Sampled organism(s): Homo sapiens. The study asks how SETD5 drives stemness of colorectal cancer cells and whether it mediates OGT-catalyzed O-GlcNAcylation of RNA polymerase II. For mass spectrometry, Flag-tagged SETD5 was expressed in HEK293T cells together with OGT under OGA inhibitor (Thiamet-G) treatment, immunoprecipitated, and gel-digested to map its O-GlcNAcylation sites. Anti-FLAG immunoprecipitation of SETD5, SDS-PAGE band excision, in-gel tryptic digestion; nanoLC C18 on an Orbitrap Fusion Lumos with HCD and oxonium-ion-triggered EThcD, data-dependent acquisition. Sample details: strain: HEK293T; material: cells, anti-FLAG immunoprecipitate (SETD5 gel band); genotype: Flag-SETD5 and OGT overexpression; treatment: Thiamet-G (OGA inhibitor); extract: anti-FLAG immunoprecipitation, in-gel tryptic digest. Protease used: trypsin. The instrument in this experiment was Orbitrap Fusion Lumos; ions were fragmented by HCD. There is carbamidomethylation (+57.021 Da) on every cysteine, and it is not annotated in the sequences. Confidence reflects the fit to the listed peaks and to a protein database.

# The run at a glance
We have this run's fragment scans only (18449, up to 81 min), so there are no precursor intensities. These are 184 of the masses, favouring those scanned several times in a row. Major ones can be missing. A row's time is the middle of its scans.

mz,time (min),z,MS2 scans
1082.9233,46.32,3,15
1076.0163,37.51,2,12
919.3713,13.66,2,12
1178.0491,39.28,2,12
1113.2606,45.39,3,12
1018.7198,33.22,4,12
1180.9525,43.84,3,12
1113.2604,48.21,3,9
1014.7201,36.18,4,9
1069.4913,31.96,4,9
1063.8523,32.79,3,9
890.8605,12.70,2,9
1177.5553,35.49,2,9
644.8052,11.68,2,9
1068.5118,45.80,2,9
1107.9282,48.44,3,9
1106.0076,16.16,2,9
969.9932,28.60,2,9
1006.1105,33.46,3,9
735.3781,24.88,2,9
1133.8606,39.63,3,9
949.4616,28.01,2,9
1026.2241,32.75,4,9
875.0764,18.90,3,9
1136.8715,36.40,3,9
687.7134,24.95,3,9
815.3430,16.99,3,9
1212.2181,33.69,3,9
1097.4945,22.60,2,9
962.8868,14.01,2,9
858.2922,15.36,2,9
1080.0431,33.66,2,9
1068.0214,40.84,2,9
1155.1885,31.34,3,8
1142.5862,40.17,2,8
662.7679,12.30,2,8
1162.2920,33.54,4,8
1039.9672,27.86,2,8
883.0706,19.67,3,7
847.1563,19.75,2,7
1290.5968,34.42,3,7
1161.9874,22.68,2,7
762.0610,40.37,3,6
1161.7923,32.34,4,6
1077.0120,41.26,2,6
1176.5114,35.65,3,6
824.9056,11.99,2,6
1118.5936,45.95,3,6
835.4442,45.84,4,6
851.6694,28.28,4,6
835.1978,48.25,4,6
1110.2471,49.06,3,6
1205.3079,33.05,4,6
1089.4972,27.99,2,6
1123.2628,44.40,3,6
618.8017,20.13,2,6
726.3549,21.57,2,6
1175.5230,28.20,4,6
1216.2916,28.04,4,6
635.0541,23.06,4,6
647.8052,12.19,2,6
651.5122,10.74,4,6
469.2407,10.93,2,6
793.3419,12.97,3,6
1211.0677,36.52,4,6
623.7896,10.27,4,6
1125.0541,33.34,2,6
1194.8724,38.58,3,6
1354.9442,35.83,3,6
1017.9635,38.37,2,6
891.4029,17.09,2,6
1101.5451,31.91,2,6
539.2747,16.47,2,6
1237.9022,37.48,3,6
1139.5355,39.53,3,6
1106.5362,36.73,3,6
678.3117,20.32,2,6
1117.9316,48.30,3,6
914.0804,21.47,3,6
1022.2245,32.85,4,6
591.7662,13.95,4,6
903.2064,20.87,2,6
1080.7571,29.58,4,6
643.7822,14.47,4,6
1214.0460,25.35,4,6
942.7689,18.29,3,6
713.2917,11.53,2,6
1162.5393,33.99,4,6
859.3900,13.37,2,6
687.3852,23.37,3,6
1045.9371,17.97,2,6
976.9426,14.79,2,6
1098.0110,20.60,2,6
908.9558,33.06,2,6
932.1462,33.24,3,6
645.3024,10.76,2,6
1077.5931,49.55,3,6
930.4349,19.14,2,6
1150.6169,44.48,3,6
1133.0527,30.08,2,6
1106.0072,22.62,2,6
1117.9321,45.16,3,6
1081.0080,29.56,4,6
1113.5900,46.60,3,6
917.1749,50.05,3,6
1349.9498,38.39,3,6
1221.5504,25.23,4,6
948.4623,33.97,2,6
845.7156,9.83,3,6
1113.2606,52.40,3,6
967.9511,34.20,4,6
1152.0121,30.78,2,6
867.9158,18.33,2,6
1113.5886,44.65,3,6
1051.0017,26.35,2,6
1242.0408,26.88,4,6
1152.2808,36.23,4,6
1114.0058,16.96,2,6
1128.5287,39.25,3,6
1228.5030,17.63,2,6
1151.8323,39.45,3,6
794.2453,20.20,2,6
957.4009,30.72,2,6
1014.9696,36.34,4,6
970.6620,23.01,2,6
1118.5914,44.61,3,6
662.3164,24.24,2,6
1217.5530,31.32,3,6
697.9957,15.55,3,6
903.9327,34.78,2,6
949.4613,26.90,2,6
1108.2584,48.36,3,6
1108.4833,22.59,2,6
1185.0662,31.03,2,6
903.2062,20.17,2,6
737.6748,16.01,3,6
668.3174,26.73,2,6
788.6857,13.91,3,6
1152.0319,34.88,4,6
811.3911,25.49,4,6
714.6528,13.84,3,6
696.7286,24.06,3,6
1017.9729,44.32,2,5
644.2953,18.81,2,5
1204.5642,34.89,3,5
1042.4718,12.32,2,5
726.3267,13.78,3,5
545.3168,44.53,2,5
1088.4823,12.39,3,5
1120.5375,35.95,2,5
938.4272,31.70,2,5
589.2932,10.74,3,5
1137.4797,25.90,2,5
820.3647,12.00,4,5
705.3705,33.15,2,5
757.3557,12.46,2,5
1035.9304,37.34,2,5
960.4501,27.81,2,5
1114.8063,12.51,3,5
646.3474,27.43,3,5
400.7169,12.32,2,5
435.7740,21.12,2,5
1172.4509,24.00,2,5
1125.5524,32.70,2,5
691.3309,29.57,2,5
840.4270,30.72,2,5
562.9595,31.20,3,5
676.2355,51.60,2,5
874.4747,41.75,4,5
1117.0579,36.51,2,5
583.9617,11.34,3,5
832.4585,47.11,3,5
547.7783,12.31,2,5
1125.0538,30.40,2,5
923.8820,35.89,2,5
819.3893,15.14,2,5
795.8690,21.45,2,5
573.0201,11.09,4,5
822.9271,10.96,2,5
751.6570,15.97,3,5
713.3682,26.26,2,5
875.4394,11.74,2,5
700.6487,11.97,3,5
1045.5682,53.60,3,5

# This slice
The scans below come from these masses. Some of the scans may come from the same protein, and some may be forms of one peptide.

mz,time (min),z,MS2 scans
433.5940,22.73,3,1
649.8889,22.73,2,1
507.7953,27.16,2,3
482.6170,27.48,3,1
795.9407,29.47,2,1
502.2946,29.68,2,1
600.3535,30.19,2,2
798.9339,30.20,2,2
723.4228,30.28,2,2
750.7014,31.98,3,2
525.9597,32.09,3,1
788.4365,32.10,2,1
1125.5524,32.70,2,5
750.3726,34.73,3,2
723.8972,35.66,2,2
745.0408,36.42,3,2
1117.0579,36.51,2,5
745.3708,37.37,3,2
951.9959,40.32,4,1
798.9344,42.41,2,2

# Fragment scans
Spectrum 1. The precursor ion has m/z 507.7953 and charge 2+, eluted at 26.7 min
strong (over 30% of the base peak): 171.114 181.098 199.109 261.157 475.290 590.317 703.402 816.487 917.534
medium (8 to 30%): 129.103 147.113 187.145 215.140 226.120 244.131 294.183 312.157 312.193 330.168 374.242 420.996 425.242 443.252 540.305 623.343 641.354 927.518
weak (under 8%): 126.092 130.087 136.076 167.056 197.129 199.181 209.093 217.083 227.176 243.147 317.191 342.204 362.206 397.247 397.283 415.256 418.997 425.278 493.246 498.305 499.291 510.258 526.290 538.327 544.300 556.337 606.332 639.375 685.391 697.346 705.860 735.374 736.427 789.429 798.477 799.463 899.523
Top candidate: PTILDTINK [99%]
Source protein: Histone-lysine N-methyltransferase SETD5 (SETD5, Q9C0A6)
Fragment assignments: 129.103 is y(1)-H2O, 130.087 is y(1)-NH3, 147.113 is y(1), 171.114 is a(2), 181.098 is b(2)-H2O, 187.145 is int TI-CO, 197.129 is int TI-H2O, 199.109 is b(2), 199.181 is int IL-CO, 215.140 is int TI, 217.083 is int DT, 227.176 is int IL, 243.147 is y(2)-H2O, 244.131 is y(2)-NH3, 261.157 is y(2), 294.183 is b(3)-H2O, 312.157 is int LDT-H2O, 312.193 is b(3), 330.168 is int LDT, 342.204 is int ILD, 374.242 is y(3), 397.283 is a(4), 425.278 is b(4), 443.252 is int TILD, 475.290 is y(4), 540.305 is b(5), 590.317 is y(5), 623.343 is b(6)-H2O, 641.354 is b(6), 685.391 is y(6)-H2O, 703.402 is y(6), 736.427 is b(7)-H2O, 798.477 is y(7)-H2O, 799.463 is y(7)-NH3, 816.487 is y(7), 899.523 is y(8)-H2O, 917.534 is y(8)

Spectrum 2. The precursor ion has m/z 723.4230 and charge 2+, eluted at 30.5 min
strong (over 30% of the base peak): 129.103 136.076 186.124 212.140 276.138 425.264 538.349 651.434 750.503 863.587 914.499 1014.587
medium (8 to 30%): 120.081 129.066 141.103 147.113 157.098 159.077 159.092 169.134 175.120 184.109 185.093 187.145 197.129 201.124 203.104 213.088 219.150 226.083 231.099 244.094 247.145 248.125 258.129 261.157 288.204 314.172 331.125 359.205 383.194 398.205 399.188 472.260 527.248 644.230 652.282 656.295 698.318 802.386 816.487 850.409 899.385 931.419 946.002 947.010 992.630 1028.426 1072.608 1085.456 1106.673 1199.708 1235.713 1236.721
Compared with scan 1, the neutral mass is about 431.26 Da heavier. Recurring here: that scan's y(1), y(2) and y(7). Moved by the same mass: scan 1's b(6) to 1072.608 (b(10) here).
Top candidate: FVGKPTILDTINK [75%]
Source protein: Histone-lysine N-methyltransferase SETD5 (SETD5, Q9C0A6), if the peptide is right
Fragment assignments: 120.081 is imm. F, 129.103 is y(1)-H2O, 147.113 is y(1), 219.150 is a(2), 247.145 is b(2), 261.157 is y(2), 816.487 is y(7), 1014.587 is y(9), 1072.608 is b(10), 1199.708 is y(11)

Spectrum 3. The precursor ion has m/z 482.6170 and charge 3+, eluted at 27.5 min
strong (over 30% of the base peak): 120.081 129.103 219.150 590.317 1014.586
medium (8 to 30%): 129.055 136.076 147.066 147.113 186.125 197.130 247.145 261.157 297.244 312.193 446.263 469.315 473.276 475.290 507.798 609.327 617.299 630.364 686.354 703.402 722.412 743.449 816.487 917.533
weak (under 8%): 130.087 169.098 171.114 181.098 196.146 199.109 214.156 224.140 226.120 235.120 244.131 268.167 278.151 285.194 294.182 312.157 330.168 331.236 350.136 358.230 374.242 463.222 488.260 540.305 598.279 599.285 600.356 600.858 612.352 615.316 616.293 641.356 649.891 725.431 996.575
Against scan 1, this peptide measures about 431.25 Da heavier. The peaks in common include that scan's y(1), y(2), y(3), y(4), y(5), y(6), y(7) and y(8). Shifted by that mass: that scan's b(2) to 630.364 (b(6) here), b(3) to 743.449 (b(7) here).
Top candidate: FVGKPTILDTINK [99%]
Source protein: Histone-lysine N-methyltransferase SETD5 (SETD5, Q9C0A6)
Fragment assignments: 120.081 is imm. F, 129.103 is y(1)-H2O, 130.087 is y(1)-NH3, 147.113 is y(1), 171.114 is int PT-CO, 181.098 is int PT-H2O, 186.125 is int GK, 199.109 is int PT, 219.150 is a(2), 244.131 is y(2)-NH3, 247.145 is b(2), 261.157 is y(2), 285.194 is int VGK, 294.182 is int PTI-H2O, 312.157 is int LDT-H2O, 312.193 is int PTI, 330.168 is int LDT, 374.242 is y(3), 475.290 is y(4), 507.798 is y(9)(2+), 540.305 is int PTILD, 590.317 is y(5), 600.356 is y(11)(2+), 600.858 is y(11)(2+) M+1, 612.352 is b(6)-H2O, 630.364 is b(6), 641.356 is int PTILDT, 649.891 is y(12)(2+), 703.402 is y(6), 743.449 is b(7), 816.487 is y(7), 917.533 is y(8), 996.575 is y(9)-H2O, 1014.586 is y(9)

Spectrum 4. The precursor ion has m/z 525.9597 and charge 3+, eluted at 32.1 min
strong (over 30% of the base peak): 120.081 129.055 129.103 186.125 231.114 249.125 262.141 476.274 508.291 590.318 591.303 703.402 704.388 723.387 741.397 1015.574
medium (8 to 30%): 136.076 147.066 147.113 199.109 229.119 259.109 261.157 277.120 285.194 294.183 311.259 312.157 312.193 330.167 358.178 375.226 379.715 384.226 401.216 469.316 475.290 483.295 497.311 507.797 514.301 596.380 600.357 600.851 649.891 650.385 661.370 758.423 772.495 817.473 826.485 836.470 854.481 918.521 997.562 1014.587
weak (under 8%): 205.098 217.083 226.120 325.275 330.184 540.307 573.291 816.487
Top candidate: EFVGKPTILDTIN[Deamidated]K [98%]
Source protein: Histone-lysine N-methyltransferase SETD5 (SETD5, Q9C0A6)
Fragment assignments: 120.081 is imm. F, 129.103 is y(1)-H2O, 147.113 is y(1), 186.125 is int GK, 199.109 is int PT, 217.083 is int DT, 229.119 is int LD, 249.125 is a(2), 259.109 is b(2)-H2O, 262.141 is y(2), 277.120 is b(2), 285.194 is int VGK, 294.183 is int PTI-H2O, 312.157 is int LDT-H2O, 312.193 is int PTI, 330.167 is int LDT, 358.178 is b(3)-H2O, 375.226 is y(3), 384.226 is int GKPT, 476.274 is y(4), 508.291 is y(9)(2+), 540.307 is int PTILD, 573.291 is y(5)-H2O, 591.303 is y(5), 600.851 is y(11)(2+), 650.385 is y(12)(2+), 704.388 is y(6), 741.397 is b(7)-H2O, 817.473 is y(7), 854.481 is b(8)-H2O, 918.521 is y(8), 997.562 is y(9)-H2O, 1015.574 is y(9)

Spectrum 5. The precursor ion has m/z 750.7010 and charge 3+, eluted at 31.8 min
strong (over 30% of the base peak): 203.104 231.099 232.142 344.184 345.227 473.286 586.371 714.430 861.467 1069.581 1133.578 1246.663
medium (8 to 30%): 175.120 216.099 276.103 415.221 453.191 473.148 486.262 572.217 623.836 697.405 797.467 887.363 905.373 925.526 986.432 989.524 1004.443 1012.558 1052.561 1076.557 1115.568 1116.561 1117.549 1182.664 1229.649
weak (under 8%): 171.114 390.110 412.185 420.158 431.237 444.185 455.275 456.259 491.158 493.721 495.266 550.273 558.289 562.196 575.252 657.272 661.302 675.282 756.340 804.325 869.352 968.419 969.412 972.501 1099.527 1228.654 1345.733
Top candidate: TELACN[Deamidated]NTVIGSQM[Oxidation]QLQLGR [55%] or TELACNN[Deamidated]TVIGSQM[Oxidation]QLQLGR [45%]
The peaks do not settle the modification site.
Source protein: Histone-lysine N-methyltransferase SETD5 (SETD5, Q9C0A6)
Fragment assignments (top candidate): 171.114 is int IG, 175.120 is y(1), 203.104 is a(2), 216.099 is int NT, 231.099 is b(2), 232.142 is y(2), 276.103 is int QM[Oxidation], 344.184 is b(3), 345.227 is y(3), 390.110 is int CN[Deamidated]N, 415.221 is b(4), 420.158 is int GSQM[Oxidation], 431.237 is y(7)(2+), 455.275 is y(4)-H2O, 456.259 is y(4)-NH3, 473.286 is y(4), 491.158 is int CN[Deamidated]NT, 495.266 is y(8)(2+), 558.289 is y(10)-H2O(2+), 575.252 is b(5), 586.371 is y(5), 623.836 is y(11)(2+), 697.405 is y(6)-NH3, 714.430 is y(6), 797.467 is y(7)-CH4SO, 804.325 is b(7), 861.467 is y(7), 887.363 is b(8)-H2O, 905.373 is b(8), 925.526 is y(8)-CH4SO, 972.501 is y(8)-NH3, 986.432 is b(9)-H2O, 989.524 is y(8), 1004.443 is b(9), 1012.558 is y(9)-CH4SO, 1069.581 is y(10)-CH4SO, 1076.557 is y(9), 1115.568 is y(10)-H2O, 1116.561 is y(10)-NH3, 1133.578 is y(10), 1182.664 is y(11)-CH4SO, 1228.654 is y(11)-H2O, 1229.649 is y(11)-NH3, 1246.663 is y(11), 1345.733 is y(12)

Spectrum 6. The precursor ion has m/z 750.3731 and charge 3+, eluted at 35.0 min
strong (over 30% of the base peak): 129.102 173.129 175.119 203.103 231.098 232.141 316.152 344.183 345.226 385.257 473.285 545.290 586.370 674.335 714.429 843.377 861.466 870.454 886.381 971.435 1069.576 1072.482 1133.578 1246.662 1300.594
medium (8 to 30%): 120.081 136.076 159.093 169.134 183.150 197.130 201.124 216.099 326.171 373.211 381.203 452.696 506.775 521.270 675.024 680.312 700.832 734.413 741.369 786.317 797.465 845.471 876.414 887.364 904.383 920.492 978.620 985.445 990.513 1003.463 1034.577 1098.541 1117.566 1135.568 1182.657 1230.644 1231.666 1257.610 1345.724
Top candidate: TELACNNTVIGSQM[Oxidation]QLQLGR [99%]
Source protein: Histone-lysine N-methyltransferase SETD5 (SETD5, Q9C0A6)
Fragment assignments: 173.129 is int TV-CO, 175.119 is y(1), 201.124 is int TV, 203.103 is a(2), 216.099 is int NT, 231.098 is b(2), 232.141 is y(2), 326.171 is b(3)-H2O, 344.183 is b(3), 345.226 is y(3), 473.285 is y(4), 586.370 is y(5), 714.429 is y(6), 786.317 is b(7)-NH3, 797.465 is y(7)-CH4SO, 861.466 is y(7), 886.381 is b(8)-H2O, 887.364 is b(8)-NH3, 904.383 is b(8), 985.445 is b(9)-H2O, 1003.463 is b(9), 1069.576 is y(10)-CH4SO, 1133.578 is y(10), 1182.657 is y(11)-CH4SO, 1246.662 is y(11), 1345.724 is y(12)

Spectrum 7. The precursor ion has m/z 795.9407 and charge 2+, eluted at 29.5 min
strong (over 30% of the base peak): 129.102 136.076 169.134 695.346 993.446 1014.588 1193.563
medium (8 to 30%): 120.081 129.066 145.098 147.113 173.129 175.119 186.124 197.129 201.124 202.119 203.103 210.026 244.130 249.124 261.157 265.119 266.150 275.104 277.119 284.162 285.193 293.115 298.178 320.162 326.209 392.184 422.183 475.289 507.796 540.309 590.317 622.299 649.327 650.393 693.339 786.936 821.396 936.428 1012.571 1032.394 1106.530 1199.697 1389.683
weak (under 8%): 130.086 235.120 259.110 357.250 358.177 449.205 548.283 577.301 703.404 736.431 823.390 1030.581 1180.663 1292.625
Top candidate: unassigned

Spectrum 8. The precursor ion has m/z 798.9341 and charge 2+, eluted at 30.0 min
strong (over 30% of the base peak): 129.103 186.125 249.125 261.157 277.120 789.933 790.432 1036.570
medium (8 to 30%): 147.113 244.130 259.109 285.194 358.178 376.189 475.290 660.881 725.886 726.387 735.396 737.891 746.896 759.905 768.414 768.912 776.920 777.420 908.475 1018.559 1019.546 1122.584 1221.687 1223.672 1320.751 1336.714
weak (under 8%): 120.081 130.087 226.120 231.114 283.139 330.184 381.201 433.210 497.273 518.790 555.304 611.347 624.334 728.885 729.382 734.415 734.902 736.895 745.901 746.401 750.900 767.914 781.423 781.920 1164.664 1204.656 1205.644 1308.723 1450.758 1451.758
Relative to scan 4, this peptide measures about 21.00 Da heavier. The peaks in common include that scan's b(2) and y(1). Moved by the same mass, divided by the ion's charge: that scan's y(9) to 1036.570, y(9)(2+) to 518.790, y(11)(2+) to 611.347, y(12)(2+) to 660.881.
Top candidate: EFVGKPTILDTINK, carrying a sodium ion in place of a proton (+21.982 Da) at an undetermined site [90%]
Source protein: Histone-lysine N-methyltransferase SETD5 (SETD5, Q9C0A6)
Fragment assignments: 120.081 is imm. F, 129.103 is y(1)-H2O, 130.087 is y(1)-NH3, 147.113 is y(1), 186.125 is int GK, 244.130 is y(2)-NH3, 249.125 is a(2), 259.109 is b(2)-H2O, 261.157 is y(2), 277.120 is b(2), 285.194 is int VGK, 358.178 is b(3)-H2O, 376.189 is b(3), 433.210 is b(4), 475.290 is y(4), 518.790 is y(9)(2+), 611.347 is y(11)(2+), 660.881 is y(12)(2+), 725.886 is b(13)(2+), 726.387 is b(13)(2+) M+1, 734.415 is y(13)(2+), 789.933 is p-H2O(2+), 790.432 is p-H2O(2+) M+1, 1018.559 is y(9)-H2O, 1019.546 is y(9)-NH3, 1036.570 is y(9), 1122.584 is b(10), 1164.664 is y(10), 1204.656 is y(11)-NH3, 1221.687 is y(11), 1308.723 is a(12), 1320.751 is y(12), 1336.714 is b(12), 1450.758 is b(13), 1451.758 is b(13) M+1

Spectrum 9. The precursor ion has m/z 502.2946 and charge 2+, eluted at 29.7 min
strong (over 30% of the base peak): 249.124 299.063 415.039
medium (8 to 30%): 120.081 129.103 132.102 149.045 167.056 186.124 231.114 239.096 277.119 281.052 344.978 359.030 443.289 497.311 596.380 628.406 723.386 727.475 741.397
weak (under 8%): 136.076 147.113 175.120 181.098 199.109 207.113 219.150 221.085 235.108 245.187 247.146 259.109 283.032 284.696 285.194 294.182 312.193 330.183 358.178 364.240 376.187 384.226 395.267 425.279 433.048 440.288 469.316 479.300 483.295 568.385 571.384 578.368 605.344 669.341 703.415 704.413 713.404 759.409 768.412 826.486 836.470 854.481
Relative to scan 4, the neutral mass is about 572.28 Da lighter. Recurring here: that scan's b(2). Moved by the same mass, divided by the ion's charge: scan 4's y(6) to 132.102 (y(1) here), y(7) to 245.187 (y(2) here), y(9) to 443.289 (y(4) here), y(12)(2+) to 364.240 (y(7)(2+) here).
Top candidate: EFVGKPTIL [99%]
Source protein: Histone-lysine N-methyltransferase SETD5 (SETD5, Q9C0A6)
Fragment assignments: 120.081 is imm. F, 132.102 is y(1), 245.187 is y(2), 249.124 is a(2), 259.109 is b(2)-H2O, 277.119 is b(2), 285.194 is int VGK, 294.182 is int PTI-H2O, 312.193 is int PTI, 358.178 is b(3)-H2O, 364.240 is y(7)(2+), 376.187 is b(3), 384.226 is int GKPT, 425.279 is y(4)-H2O, 440.288 is int KPTI, 443.289 is y(4), 571.384 is y(5), 628.406 is y(6), 727.475 is y(7), 741.397 is b(7)-H2O, 759.409 is b(7), 854.481 is b(8)-H2O

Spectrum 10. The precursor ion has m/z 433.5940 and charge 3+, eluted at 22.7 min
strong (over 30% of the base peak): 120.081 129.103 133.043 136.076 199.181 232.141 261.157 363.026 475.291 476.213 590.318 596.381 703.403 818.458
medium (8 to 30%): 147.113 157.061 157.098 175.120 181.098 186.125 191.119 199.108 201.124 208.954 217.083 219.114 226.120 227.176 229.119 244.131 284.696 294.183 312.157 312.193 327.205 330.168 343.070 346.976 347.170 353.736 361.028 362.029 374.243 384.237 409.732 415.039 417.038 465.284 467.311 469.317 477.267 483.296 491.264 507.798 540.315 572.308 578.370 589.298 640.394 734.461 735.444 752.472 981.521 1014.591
Compared with scan 3, this peptide measures about 147.07 Da lighter. Shared peaks include scan 3's y(1), y(2), y(3), y(4), y(5), y(6), y(9) and y(9)(2+). Shifted by that mass: that scan's b(6) to 483.296 (b(5) here), b(7) to 596.381 (b(6) here).
Top candidate: VGKPTILDTINK [99%]
Source protein: Histone-lysine N-methyltransferase SETD5 (SETD5, Q9C0A6)
Fragment assignments: 129.103 is a(2), 147.113 is y(1), 157.098 is b(2), 244.131 is y(2)-NH3, 261.157 is y(2), 294.183 is int PTI-H2O, 312.157 is int LDT-H2O, 312.193 is int PTI, 327.205 is int KPT, 330.168 is int LDT, 374.243 is y(3), 465.284 is b(5)-H2O, 475.291 is y(4), 483.296 is b(5), 507.798 is y(9)(2+), 572.308 is y(5)-H2O, 578.370 is b(6)-H2O, 590.318 is y(5), 596.381 is b(6), 703.403 is y(6), 1014.591 is y(9)

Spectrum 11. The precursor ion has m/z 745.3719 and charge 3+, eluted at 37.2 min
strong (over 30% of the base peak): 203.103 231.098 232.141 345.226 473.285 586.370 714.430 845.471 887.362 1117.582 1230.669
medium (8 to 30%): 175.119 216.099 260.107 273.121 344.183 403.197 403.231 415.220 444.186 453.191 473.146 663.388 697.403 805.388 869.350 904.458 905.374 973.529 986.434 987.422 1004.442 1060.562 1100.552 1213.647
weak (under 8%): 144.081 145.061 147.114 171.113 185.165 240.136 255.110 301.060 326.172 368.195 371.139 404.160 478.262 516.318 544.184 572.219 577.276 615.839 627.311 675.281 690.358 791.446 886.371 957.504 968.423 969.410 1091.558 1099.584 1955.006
Relative to scan 6, the neutral mass is about 15.00 Da lighter. The peaks in common include that scan's b(2), b(3), y(1), y(2), y(3), y(4), y(5) and y(6).
Top candidate: TELACN[Deamidated]NTVIGSQMQLQLGR [65%] or TELACNN[Deamidated]TVIGSQMQLQLGR [30%]
The peaks do not settle the modification site.
Source protein: Histone-lysine N-methyltransferase SETD5 (SETD5, Q9C0A6)
Fragment assignments (top candidate): 145.061 is int GS, 171.113 is int IG, 175.119 is y(1), 203.103 is a(2), 216.099 is int NT, 231.098 is b(2), 232.141 is y(2), 255.110 is int GSQ-H2O, 260.107 is int QM, 273.121 is int GSQ, 326.172 is b(3)-H2O, 344.183 is b(3), 345.226 is y(3), 404.160 is int GSQM, 415.220 is b(4), 473.285 is y(4), 586.370 is y(5), 615.839 is y(11)(2+), 697.403 is y(6)-NH3, 714.430 is y(6), 845.471 is y(7), 887.362 is b(8)-H2O, 905.374 is b(8), 973.529 is y(8), 986.434 is b(9)-H2O, 987.422 is b(9)-NH3, 1004.442 is b(9), 1060.562 is y(9), 1100.552 is y(10)-NH3, 1117.582 is y(10), 1213.647 is y(11)-NH3, 1230.669 is y(11)

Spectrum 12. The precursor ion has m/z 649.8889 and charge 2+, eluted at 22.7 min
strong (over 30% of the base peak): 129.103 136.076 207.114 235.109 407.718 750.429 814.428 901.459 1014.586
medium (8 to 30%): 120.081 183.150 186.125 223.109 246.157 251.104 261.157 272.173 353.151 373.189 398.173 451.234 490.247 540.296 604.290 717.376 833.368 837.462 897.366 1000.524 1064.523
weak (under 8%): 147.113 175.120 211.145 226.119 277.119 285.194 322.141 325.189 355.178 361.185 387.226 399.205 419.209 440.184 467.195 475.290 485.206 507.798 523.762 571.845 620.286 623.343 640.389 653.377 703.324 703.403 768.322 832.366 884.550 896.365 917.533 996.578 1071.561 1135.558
Same neutral mass as scan 10, at another charge and at about the same time. The peaks in common include that scan's y(1), y(2), y(4), y(6), y(9) and y(9)(2+).
Top candidate: VGKPTILDTINK [90%]
Source protein: Histone-lysine N-methyltransferase SETD5 (SETD5, Q9C0A6)
Fragment assignments: 129.103 is a(2), 147.113 is y(1), 261.157 is y(2), 285.194 is b(3), 475.290 is y(4), 507.798 is y(9)(2+), 571.845 is y(10)(2+), 703.403 is y(6), 917.533 is y(8), 996.578 is y(9)-H2O, 1014.586 is y(9)

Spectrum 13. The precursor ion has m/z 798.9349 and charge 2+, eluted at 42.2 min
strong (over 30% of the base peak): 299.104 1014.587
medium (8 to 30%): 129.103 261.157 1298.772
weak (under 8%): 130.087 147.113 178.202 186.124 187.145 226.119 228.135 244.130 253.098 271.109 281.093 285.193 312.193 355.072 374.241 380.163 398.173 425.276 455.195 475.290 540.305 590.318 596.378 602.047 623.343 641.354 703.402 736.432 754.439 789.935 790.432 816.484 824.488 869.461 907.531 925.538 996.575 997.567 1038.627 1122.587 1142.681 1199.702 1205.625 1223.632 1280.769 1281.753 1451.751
Same precursor as scan 8, but 12 min later. A modification may sit on another residue here, which would move the fragments between the two sites. The peaks in common include that scan's b(10), y(1), y(2) and y(4).
Top candidate: EFVGKPTILDTINK and a sodium ion in place of a proton (+21.982 Da), position not fixed by the fragments [90%]
Source protein: Histone-lysine N-methyltransferase SETD5 (SETD5, Q9C0A6)
Fragment assignments: 129.103 is y(1)-H2O, 130.087 is y(1)-NH3, 147.113 is y(1), 186.124 is int GK, 228.135 is int IN, 244.130 is y(2)-NH3, 261.157 is y(2), 271.109 is a(2), 281.093 is b(2)-H2O, 285.193 is int VGK, 299.104 is b(2), 312.193 is int PTI, 374.241 is y(3), 380.163 is b(3)-H2O, 398.173 is b(3), 425.276 is int PTIL, 455.195 is b(4), 475.290 is y(4), 540.305 is int PTILD, 590.318 is y(5), 641.354 is int PTILDT, 703.402 is y(6), 789.935 is p-H2O(2+), 790.432 is p-NH3(2+), 816.484 is y(7), 996.575 is y(9)-H2O, 997.567 is y(9)-NH3, 1014.587 is y(9), 1122.587 is b(10), 1142.681 is y(10), 1199.702 is y(11), 1205.625 is b(11)-H2O, 1223.632 is b(11), 1280.769 is y(12)-H2O, 1281.753 is y(12)-NH3, 1298.772 is y(12)

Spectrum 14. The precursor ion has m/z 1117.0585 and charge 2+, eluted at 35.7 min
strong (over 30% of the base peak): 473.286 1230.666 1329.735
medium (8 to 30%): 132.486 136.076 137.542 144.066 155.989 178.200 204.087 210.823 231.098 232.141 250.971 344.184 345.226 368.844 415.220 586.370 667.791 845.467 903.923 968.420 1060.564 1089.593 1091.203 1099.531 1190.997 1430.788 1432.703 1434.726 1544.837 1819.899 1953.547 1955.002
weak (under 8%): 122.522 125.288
Relative to scan 6, the neutral mass is about 16.00 Da lighter. The peaks in common include that scan's b(2), b(3), y(2), y(3), y(4) and y(5). Moved by the same mass: scan 6's y(7) to 845.467, y(11) to 1230.666, y(12) to 1329.735.
Top candidate: TELACNNTVIGSQMQLQLGR [99%]
Source protein: Histone-lysine N-methyltransferase SETD5 (SETD5, Q9C0A6)
Fragment assignments: 231.098 is b(2), 232.141 is y(2), 344.184 is b(3), 345.226 is y(3), 415.220 is b(4), 473.286 is y(4), 586.370 is y(5), 845.467 is y(7), 1060.564 is y(9), 1230.666 is y(11), 1329.735 is y(12), 1430.788 is y(13), 1544.837 is y(14)

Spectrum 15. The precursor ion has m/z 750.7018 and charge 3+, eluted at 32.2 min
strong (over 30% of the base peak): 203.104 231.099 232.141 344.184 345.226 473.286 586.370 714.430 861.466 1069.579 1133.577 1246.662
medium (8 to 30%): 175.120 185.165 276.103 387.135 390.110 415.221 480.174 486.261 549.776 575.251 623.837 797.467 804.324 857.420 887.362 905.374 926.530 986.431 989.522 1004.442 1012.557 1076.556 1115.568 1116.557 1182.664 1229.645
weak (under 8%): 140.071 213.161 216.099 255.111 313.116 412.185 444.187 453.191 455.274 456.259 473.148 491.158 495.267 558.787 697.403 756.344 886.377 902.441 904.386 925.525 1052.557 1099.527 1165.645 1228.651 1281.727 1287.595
Compared with scan 6, the neutral mass is about 0.99 Da heavier. The peaks in common include that scan's y(2), y(3), y(4), y(5), y(6), y(7), y(10) and y(11). Shifted by that mass: scan 6's b(8) to 905.374, b(9) to 1004.442.
Top candidate: TELACN[Deamidated]NTVIGSQM[Oxidation]QLQLGR [50%] or TELACNN[Deamidated]TVIGSQM[Oxidation]QLQLGR [45%]
The peaks do not settle the modification site.
Source protein: Histone-lysine N-methyltransferase SETD5 (SETD5, Q9C0A6)
Fragment assignments (top candidate): 175.120 is y(1), 185.165 is int VI-CO, 203.104 is a(2), 213.161 is int VI, 216.099 is int NT, 231.099 is b(2), 232.141 is y(2), 276.103 is int QM[Oxidation], 344.184 is b(3), 345.226 is y(3), 390.110 is int CN[Deamidated]N, 415.221 is b(4), 455.274 is y(4)-H2O, 456.259 is y(4)-NH3, 473.286 is y(4), 491.158 is int CN[Deamidated]NT, 495.267 is y(8)(2+), 575.251 is b(5), 586.370 is y(5), 623.837 is y(11)(2+), 697.403 is y(6)-NH3, 714.430 is y(6), 797.467 is y(7)-CH4SO, 804.324 is b(7), 861.466 is y(7), 887.362 is b(8)-H2O, 905.374 is b(8), 925.525 is y(8)-CH4SO, 926.530 is y(8)-CH4SO M+1, 986.431 is b(9)-H2O, 989.522 is y(8), 1004.442 is b(9), 1012.557 is y(9)-CH4SO, 1069.579 is y(10)-CH4SO, 1076.556 is y(9), 1115.568 is y(10)-H2O, 1116.557 is y(10)-NH3, 1133.577 is y(10), 1182.664 is y(11)-CH4SO, 1228.651 is y(11)-H2O, 1229.645 is y(11)-NH3, 1246.662 is y(11), 1281.727 is y(12)-CH4SO

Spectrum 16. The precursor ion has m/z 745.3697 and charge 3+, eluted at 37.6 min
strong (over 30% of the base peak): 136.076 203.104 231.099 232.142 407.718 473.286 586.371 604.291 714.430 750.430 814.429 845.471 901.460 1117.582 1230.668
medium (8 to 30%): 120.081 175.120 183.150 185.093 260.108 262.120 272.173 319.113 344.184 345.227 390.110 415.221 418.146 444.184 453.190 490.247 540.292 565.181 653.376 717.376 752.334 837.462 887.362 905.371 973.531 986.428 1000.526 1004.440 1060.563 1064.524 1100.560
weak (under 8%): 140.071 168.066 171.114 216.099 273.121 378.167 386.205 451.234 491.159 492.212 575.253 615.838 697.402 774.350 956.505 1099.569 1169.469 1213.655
Relative to scan 14, the neutral mass is about 0.98 Da heavier. Shared peaks include scan 14's b(4), y(2), y(3), y(4), y(5), y(7), y(9) and y(11).
Top candidate: TELACN[Deamidated]NTVIGSQMQLQLGR [60%] or TELACNN[Deamidated]TVIGSQMQLQLGR [35%]
The peaks do not settle the modification site.
Source protein: Histone-lysine N-methyltransferase SETD5 (SETD5, Q9C0A6)
Fragment assignments (top candidate): 171.114 is int IG, 175.120 is y(1), 203.104 is a(2), 216.099 is int NT, 231.099 is b(2), 232.142 is y(2), 260.108 is int QM, 273.121 is int GSQ, 344.184 is b(3), 345.227 is y(3), 386.205 is int IGSQ, 390.110 is int CN[Deamidated]N, 415.221 is b(4), 473.286 is y(4), 491.159 is int CN[Deamidated]NT, 575.253 is b(5), 586.371 is y(5), 615.838 is y(11)(2+), 697.402 is y(6)-NH3, 714.430 is y(6), 845.471 is y(7), 887.362 is b(8)-H2O, 905.371 is b(8), 956.505 is y(8)-NH3, 973.531 is y(8), 986.428 is b(9)-H2O, 1004.440 is b(9), 1060.563 is y(9), 1099.569 is y(10)-H2O, 1100.560 is y(10)-NH3, 1117.582 is y(10), 1230.668 is y(11)

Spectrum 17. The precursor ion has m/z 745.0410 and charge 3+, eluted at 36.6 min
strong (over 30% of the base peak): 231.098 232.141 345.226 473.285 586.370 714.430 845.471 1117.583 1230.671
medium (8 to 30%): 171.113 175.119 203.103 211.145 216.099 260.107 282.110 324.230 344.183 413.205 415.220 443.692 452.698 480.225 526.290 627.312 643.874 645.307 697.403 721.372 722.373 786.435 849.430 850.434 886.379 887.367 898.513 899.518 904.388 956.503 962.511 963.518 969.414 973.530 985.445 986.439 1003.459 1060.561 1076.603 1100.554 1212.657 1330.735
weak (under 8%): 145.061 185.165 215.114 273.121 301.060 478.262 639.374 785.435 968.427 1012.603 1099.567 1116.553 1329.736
The same neutral mass as scan 14, at another charge. The peaks in common include that scan's y(2), y(3), y(4), y(5), y(7), y(9), y(11) and y(12).
Top candidate: TELACNNTVIGSQMQLQLGR [99%]
Source protein: Histone-lysine N-methyltransferase SETD5 (SETD5, Q9C0A6)
Fragment assignments: 145.061 is int GS, 171.113 is int IG, 175.119 is y(1), 203.103 is a(2), 215.114 is y(2)-NH3, 216.099 is int NT, 231.098 is b(2), 232.141 is y(2), 260.107 is int QM, 273.121 is int GSQ, 344.183 is b(3), 345.226 is y(3), 415.220 is b(4), 473.285 is y(4), 586.370 is y(5), 697.403 is y(6)-NH3, 714.430 is y(6), 845.471 is y(7), 886.379 is b(8)-H2O, 887.367 is b(8)-NH3, 904.388 is b(8), 956.503 is y(8)-NH3, 973.530 is y(8), 985.445 is b(9)-H2O, 1003.459 is b(9), 1060.561 is y(9), 1099.567 is y(10)-H2O, 1100.554 is y(10)-NH3, 1117.583 is y(10), 1212.657 is y(11)-H2O, 1230.671 is y(11), 1329.736 is y(12), 1330.735 is y(12) M+1

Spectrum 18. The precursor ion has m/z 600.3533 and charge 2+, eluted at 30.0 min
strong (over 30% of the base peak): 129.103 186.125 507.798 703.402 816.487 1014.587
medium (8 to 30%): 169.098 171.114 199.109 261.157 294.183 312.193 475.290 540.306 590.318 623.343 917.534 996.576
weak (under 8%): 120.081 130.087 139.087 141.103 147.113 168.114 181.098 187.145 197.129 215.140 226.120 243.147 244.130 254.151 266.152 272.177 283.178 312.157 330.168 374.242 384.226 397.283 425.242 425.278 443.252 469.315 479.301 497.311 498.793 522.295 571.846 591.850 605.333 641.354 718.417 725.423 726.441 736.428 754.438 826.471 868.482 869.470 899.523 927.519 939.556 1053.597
Relative to scan 10, this peptide measures about 99.07 Da lighter. The peaks in common include that scan's y(1), y(2), y(3), y(4), y(5), y(6), y(9) and y(9)(2+). Shifted by that mass: that scan's b(5) to 384.226 (b(4) here), b(6) to 497.311 (b(5) here).
Top candidate: GKPTILDTINK [99%]
Source protein: Histone-lysine N-methyltransferase SETD5 (SETD5, Q9C0A6)
Fragment assignments: 129.103 is y(1)-H2O, 130.087 is y(1)-NH3, 147.113 is y(1), 168.114 is b(2)-H2O, 169.098 is b(2)-NH3, 171.114 is int PT-CO, 181.098 is int PT-H2O, 186.125 is b(2), 187.145 is int TI-CO, 197.129 is int TI-H2O, 199.109 is int PT, 215.140 is int TI, 243.147 is y(2)-H2O, 244.130 is y(2)-NH3, 261.157 is y(2), 266.152 is b(3)-NH3, 283.178 is b(3), 294.183 is int PTI-H2O, 312.157 is int LDT-H2O, 312.193 is int PTI, 330.168 is int LDT, 374.242 is y(3), 384.226 is b(4), 425.278 is int PTIL, 443.252 is int TILD, 469.315 is a(5), 475.290 is y(4), 479.301 is b(5)-H2O, 497.311 is b(5), 498.793 is y(9)-H2O(2+), 507.798 is y(9)(2+), 540.306 is int PTILD, 571.846 is y(10)(2+), 590.318 is y(5), 641.354 is int PTILDT, 703.402 is y(6), 725.423 is b(7), 816.487 is y(7), 826.471 is b(8), 899.523 is y(8)-H2O, 917.534 is y(8), 939.556 is b(9), 996.576 is y(9)-H2O, 1014.587 is y(9), 1053.597 is b(10)

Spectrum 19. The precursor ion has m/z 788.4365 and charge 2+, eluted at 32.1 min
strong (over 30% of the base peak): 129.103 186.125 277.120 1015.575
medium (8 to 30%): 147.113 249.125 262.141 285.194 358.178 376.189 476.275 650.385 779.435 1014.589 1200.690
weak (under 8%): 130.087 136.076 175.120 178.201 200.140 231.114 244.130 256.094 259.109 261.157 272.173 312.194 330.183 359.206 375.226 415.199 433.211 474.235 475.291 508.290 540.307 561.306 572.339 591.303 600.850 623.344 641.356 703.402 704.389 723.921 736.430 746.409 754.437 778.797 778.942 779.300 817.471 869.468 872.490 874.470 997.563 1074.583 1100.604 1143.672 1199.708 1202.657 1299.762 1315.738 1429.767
Same neutral mass as scan 4, in a different charge state and at about the same time. Recurring here: scan 4's y(4), y(5), y(6), y(7), y(9), y(9)(2+), y(11)(2+) and y(12)(2+).
Top candidate: EFVGKPTILDTIN[Deamidated]K [95%]
Source protein: Histone-lysine N-methyltransferase SETD5 (SETD5, Q9C0A6)
Fragment assignments: 129.103 is y(1)-H2O, 130.087 is y(1)-NH3, 147.113 is y(1), 186.125 is int GK, 244.130 is y(2)-H2O, 249.125 is a(2), 259.109 is b(2)-H2O, 262.141 is y(2), 277.120 is b(2), 285.194 is int VGK, 312.194 is int PTI, 358.178 is b(3)-H2O, 375.226 is y(3), 376.189 is b(3), 415.199 is b(4)-H2O, 433.211 is b(4), 476.275 is y(4), 508.290 is y(9)(2+), 540.307 is int PTILD, 561.306 is b(5), 572.339 is y(10)(2+), 591.303 is y(5), 600.850 is y(11)(2+), 641.356 is int PTILDT, 650.385 is y(12)(2+), 704.389 is y(6), 723.921 is y(13)(2+), 779.435 is p-H2O(2+), 817.471 is y(7), 872.490 is b(8), 997.563 is y(9)-H2O, 1015.575 is y(9), 1100.604 is b(10), 1143.672 is y(10), 1200.690 is y(11), 1299.762 is y(12), 1429.767 is b(13)

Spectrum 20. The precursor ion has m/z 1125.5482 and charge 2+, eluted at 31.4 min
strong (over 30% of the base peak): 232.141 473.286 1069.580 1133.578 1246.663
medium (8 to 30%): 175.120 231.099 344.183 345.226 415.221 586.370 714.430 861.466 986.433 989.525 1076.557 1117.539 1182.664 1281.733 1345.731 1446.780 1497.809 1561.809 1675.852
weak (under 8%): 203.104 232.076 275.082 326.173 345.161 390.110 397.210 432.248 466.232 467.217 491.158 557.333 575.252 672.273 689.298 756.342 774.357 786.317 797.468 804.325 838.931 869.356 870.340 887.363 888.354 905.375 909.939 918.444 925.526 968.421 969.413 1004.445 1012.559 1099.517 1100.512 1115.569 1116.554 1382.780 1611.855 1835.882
Relative to scan 6, the neutral mass is about 0.98 Da heavier. Recurring here: that scan's y(3), y(4), y(5), y(6), y(7), y(10), y(11) and y(12). Moved by the same mass: that scan's b(8) to 905.375, b(9) to 1004.445.
Top candidate: TELACNN[Deamidated]TVIGSQM[Oxidation]QLQLGR [99%]
Source protein: Histone-lysine N-methyltransferase SETD5 (SETD5, Q9C0A6)
Fragment assignments: 175.120 is y(1), 203.104 is a(2), 231.099 is b(2), 232.076 is int AC, 232.141 is y(2), 275.082 is int CN, 326.173 is b(3)-H2O, 344.183 is b(3), 345.161 is int LAC, 345.226 is y(3), 390.110 is int CNN[Deamidated], 397.210 is b(4)-H2O, 415.221 is b(4), 473.286 is y(4), 491.158 is int CNN[Deamidated]T, 575.252 is b(5), 586.370 is y(5), 672.273 is b(6)-NH3, 689.298 is b(6), 714.430 is y(6), 786.317 is b(7)-H2O, 797.468 is y(7)-CH4SO, 804.325 is b(7), 861.466 is y(7), 887.363 is b(8)-H2O, 905.375 is b(8), 909.939 is y(16)-NH3(2+), 918.444 is y(16)(2+), 925.526 is y(8)-CH4SO, 986.433 is b(9)-H2O, 989.525 is y(8), 1004.445 is b(9), 1012.559 is y(9)-CH4SO, 1069.580 is y(10)-CH4SO, 1076.557 is y(9), 1099.517 is b(10)-H2O, 1100.512 is b(10)-H2O M+1, 1115.569 is y(10)-H2O, 1116.554 is p-H2O(2+), 1133.578 is y(10), 1182.664 is y(11)-CH4SO, 1246.663 is y(11), 1281.733 is y(12)-CH4SO, 1345.731 is y(12), 1382.780 is y(13)-CH4SO, 1446.780 is y(13), 1497.809 is y(14)-CH4SO, 1561.809 is y(14), 1611.855 is y(15)-CH4SO, 1675.852 is y(15), 1835.882 is y(16)

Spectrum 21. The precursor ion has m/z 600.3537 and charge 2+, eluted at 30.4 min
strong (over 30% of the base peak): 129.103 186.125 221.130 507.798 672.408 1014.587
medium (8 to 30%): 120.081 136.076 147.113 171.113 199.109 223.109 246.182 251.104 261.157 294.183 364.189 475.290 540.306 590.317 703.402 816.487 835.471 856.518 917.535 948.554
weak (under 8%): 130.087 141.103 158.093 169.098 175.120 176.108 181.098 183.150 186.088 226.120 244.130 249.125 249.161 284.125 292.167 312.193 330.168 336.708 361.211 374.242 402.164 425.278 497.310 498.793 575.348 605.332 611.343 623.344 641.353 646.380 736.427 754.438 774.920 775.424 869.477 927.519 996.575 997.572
The same precursor as scan 18 and at about the same time. The peaks in common include that scan's y(3), y(4), y(5), y(6), y(7), y(8), y(9) and y(9)(2+).
Top candidate: GKPTILDTINK [99%]
Source protein: Histone-lysine N-methyltransferase SETD5 (SETD5, Q9C0A6)
Fragment assignments: 129.103 is y(1)-H2O, 130.087 is y(1)-NH3, 147.113 is y(1), 169.098 is b(2)-NH3, 171.113 is int PT-CO, 181.098 is int PT-H2O, 186.125 is b(2), 199.109 is int PT, 244.130 is y(2)-NH3, 249.161 is b(5)(2+), 261.157 is y(2), 294.183 is int PTI-H2O, 312.193 is int PTI, 330.168 is int LDT, 374.242 is y(3), 425.278 is int PTIL, 475.290 is y(4), 497.310 is b(5), 498.793 is y(9)-H2O(2+), 507.798 is y(9)(2+), 540.306 is int PTILD, 590.317 is y(5), 641.353 is int PTILDT, 703.402 is y(6), 816.487 is y(7), 917.535 is y(8), 996.575 is y(9)-H2O, 997.572 is y(9)-H2O M+1, 1014.587 is y(9)

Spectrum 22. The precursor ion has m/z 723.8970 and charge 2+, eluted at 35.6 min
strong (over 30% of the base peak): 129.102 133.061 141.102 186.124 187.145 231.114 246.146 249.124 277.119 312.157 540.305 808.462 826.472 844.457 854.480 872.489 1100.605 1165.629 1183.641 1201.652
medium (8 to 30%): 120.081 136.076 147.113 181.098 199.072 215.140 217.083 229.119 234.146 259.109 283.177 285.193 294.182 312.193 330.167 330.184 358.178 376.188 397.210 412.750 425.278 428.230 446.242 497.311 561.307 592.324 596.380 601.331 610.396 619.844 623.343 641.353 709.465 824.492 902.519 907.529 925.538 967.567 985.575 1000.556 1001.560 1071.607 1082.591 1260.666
Compared with scan 9, the neutral mass is about 443.20 Da heavier. The peaks in common include that scan's b(2) and b(3). Shifted by that mass: that scan's y(6) to 1071.607 (y(10) here).
Top candidate: EFVGKPTILDTIN [99%]
Source protein: Histone-lysine N-methyltransferase SETD5 (SETD5, Q9C0A6)
Fragment assignments: 120.081 is imm. F, 133.061 is y(1), 186.124 is int GK, 187.145 is int TI-CO, 199.072 is int DT-H2O, 215.140 is int TI, 217.083 is int DT, 229.119 is y(2)-NH3, 246.146 is y(2), 249.124 is a(2), 259.109 is b(2)-H2O, 277.119 is b(2), 283.177 is int GKP, 285.193 is int VGK, 294.182 is int PTI-H2O, 312.193 is int PTI, 330.167 is y(3)-NH3, 358.178 is b(3)-H2O, 376.188 is b(3), 425.278 is int PTIL, 540.305 is int PTILD, 561.307 is b(5), 592.324 is b(11)-H2O(2+), 601.331 is b(11)(2+), 641.353 is int PTILDT, 854.480 is b(8)-H2O, 872.489 is b(8), 967.567 is b(9)-H2O, 985.575 is b(9), 1071.607 is y(10), 1082.591 is b(10)-H2O, 1100.605 is b(10), 1183.641 is b(11)-H2O, 1201.652 is b(11)

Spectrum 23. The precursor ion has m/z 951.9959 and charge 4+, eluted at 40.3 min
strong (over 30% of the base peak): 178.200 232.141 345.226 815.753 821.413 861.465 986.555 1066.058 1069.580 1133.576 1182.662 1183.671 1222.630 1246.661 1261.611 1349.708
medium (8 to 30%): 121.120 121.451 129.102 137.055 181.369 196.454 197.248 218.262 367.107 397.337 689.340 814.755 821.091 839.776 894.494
Relative to scan 6, this peptide measures about 1555.86 Da heavier. Shared peaks include scan 6's y(2), y(3), y(7), y(10) and y(11).
Top candidate: EFVGKPTILDTINKTELACNNTVIGSQM[Oxidation]QLQLGR [60%]
Source protein: Histone-lysine N-methyltransferase SETD5 (SETD5, Q9C0A6), if the peptide is right
Fragment assignments: 232.141 is y(2), 345.226 is y(3), 861.465 is y(7), 1066.058 is b(19)(2+), 1069.580 is y(10)-CH4SO, 1133.576 is y(10), 1182.662 is y(11)-CH4SO, 1183.671 is y(11)-CH4SO M+1, 1246.661 is y(11)

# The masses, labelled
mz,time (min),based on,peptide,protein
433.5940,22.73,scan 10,VGKPTILDTINK,SETD5
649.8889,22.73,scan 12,VGKPTILDTINK,SETD5
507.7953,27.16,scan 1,PTILDTINK,SETD5
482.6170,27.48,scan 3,FVGKPTILDTINK,SETD5
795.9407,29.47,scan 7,unassigned,-
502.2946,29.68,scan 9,EFVGKPTIL,SETD5
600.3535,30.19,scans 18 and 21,GKPTILDTINK,SETD5
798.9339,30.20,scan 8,EFVGKPTILDTINK with a sodium ion in place of a proton (+21.982 Da); the site is not settled,SETD5
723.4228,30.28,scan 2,FVGKPTILDTINK (uncertain),"SETD5, if the peptide is right"
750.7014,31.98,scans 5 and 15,TELACN[Deamidated]NTVIGSQM[Oxidation]QLQLGR (site uncertain),SETD5
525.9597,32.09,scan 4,EFVGKPTILDTIN[Deamidated]K,SETD5
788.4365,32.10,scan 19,EFVGKPTILDTIN[Deamidated]K,SETD5
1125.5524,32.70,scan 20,TELACNN[Deamidated]TVIGSQM[Oxidation]QLQLGR,SETD5
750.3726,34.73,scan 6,TELACNNTVIGSQM[Oxidation]QLQLGR,SETD5
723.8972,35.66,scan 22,EFVGKPTILDTIN,SETD5
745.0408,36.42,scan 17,TELACNNTVIGSQMQLQLGR,SETD5
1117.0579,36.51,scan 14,TELACNNTVIGSQMQLQLGR,SETD5
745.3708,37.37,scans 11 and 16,TELACN[Deamidated]NTVIGSQMQLQLGR (site uncertain),SETD5
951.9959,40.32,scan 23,EFVGKPTILDTINKTELACNNTVIGSQM[Oxidation]QLQLGR (uncertain),"SETD5, if the peptide is right"
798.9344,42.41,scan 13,EFVGKPTILDTINK with a sodium ion in place of a proton (+21.982 Da) (unlocalised),SETD5

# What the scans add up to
- Scans 1, 3, 4, 5, 6, 8, 9, 10, 11, 12, 13, 14, 15, 16, 17, 18, 19, 20, 21 and 22: 8 peptides of Histone-lysine N-methyltransferase SETD5 (SETD5, Q9C0A6). These scans cover residues 242-275 of its 1442 residues. Scans 2 and 23 may belong here too.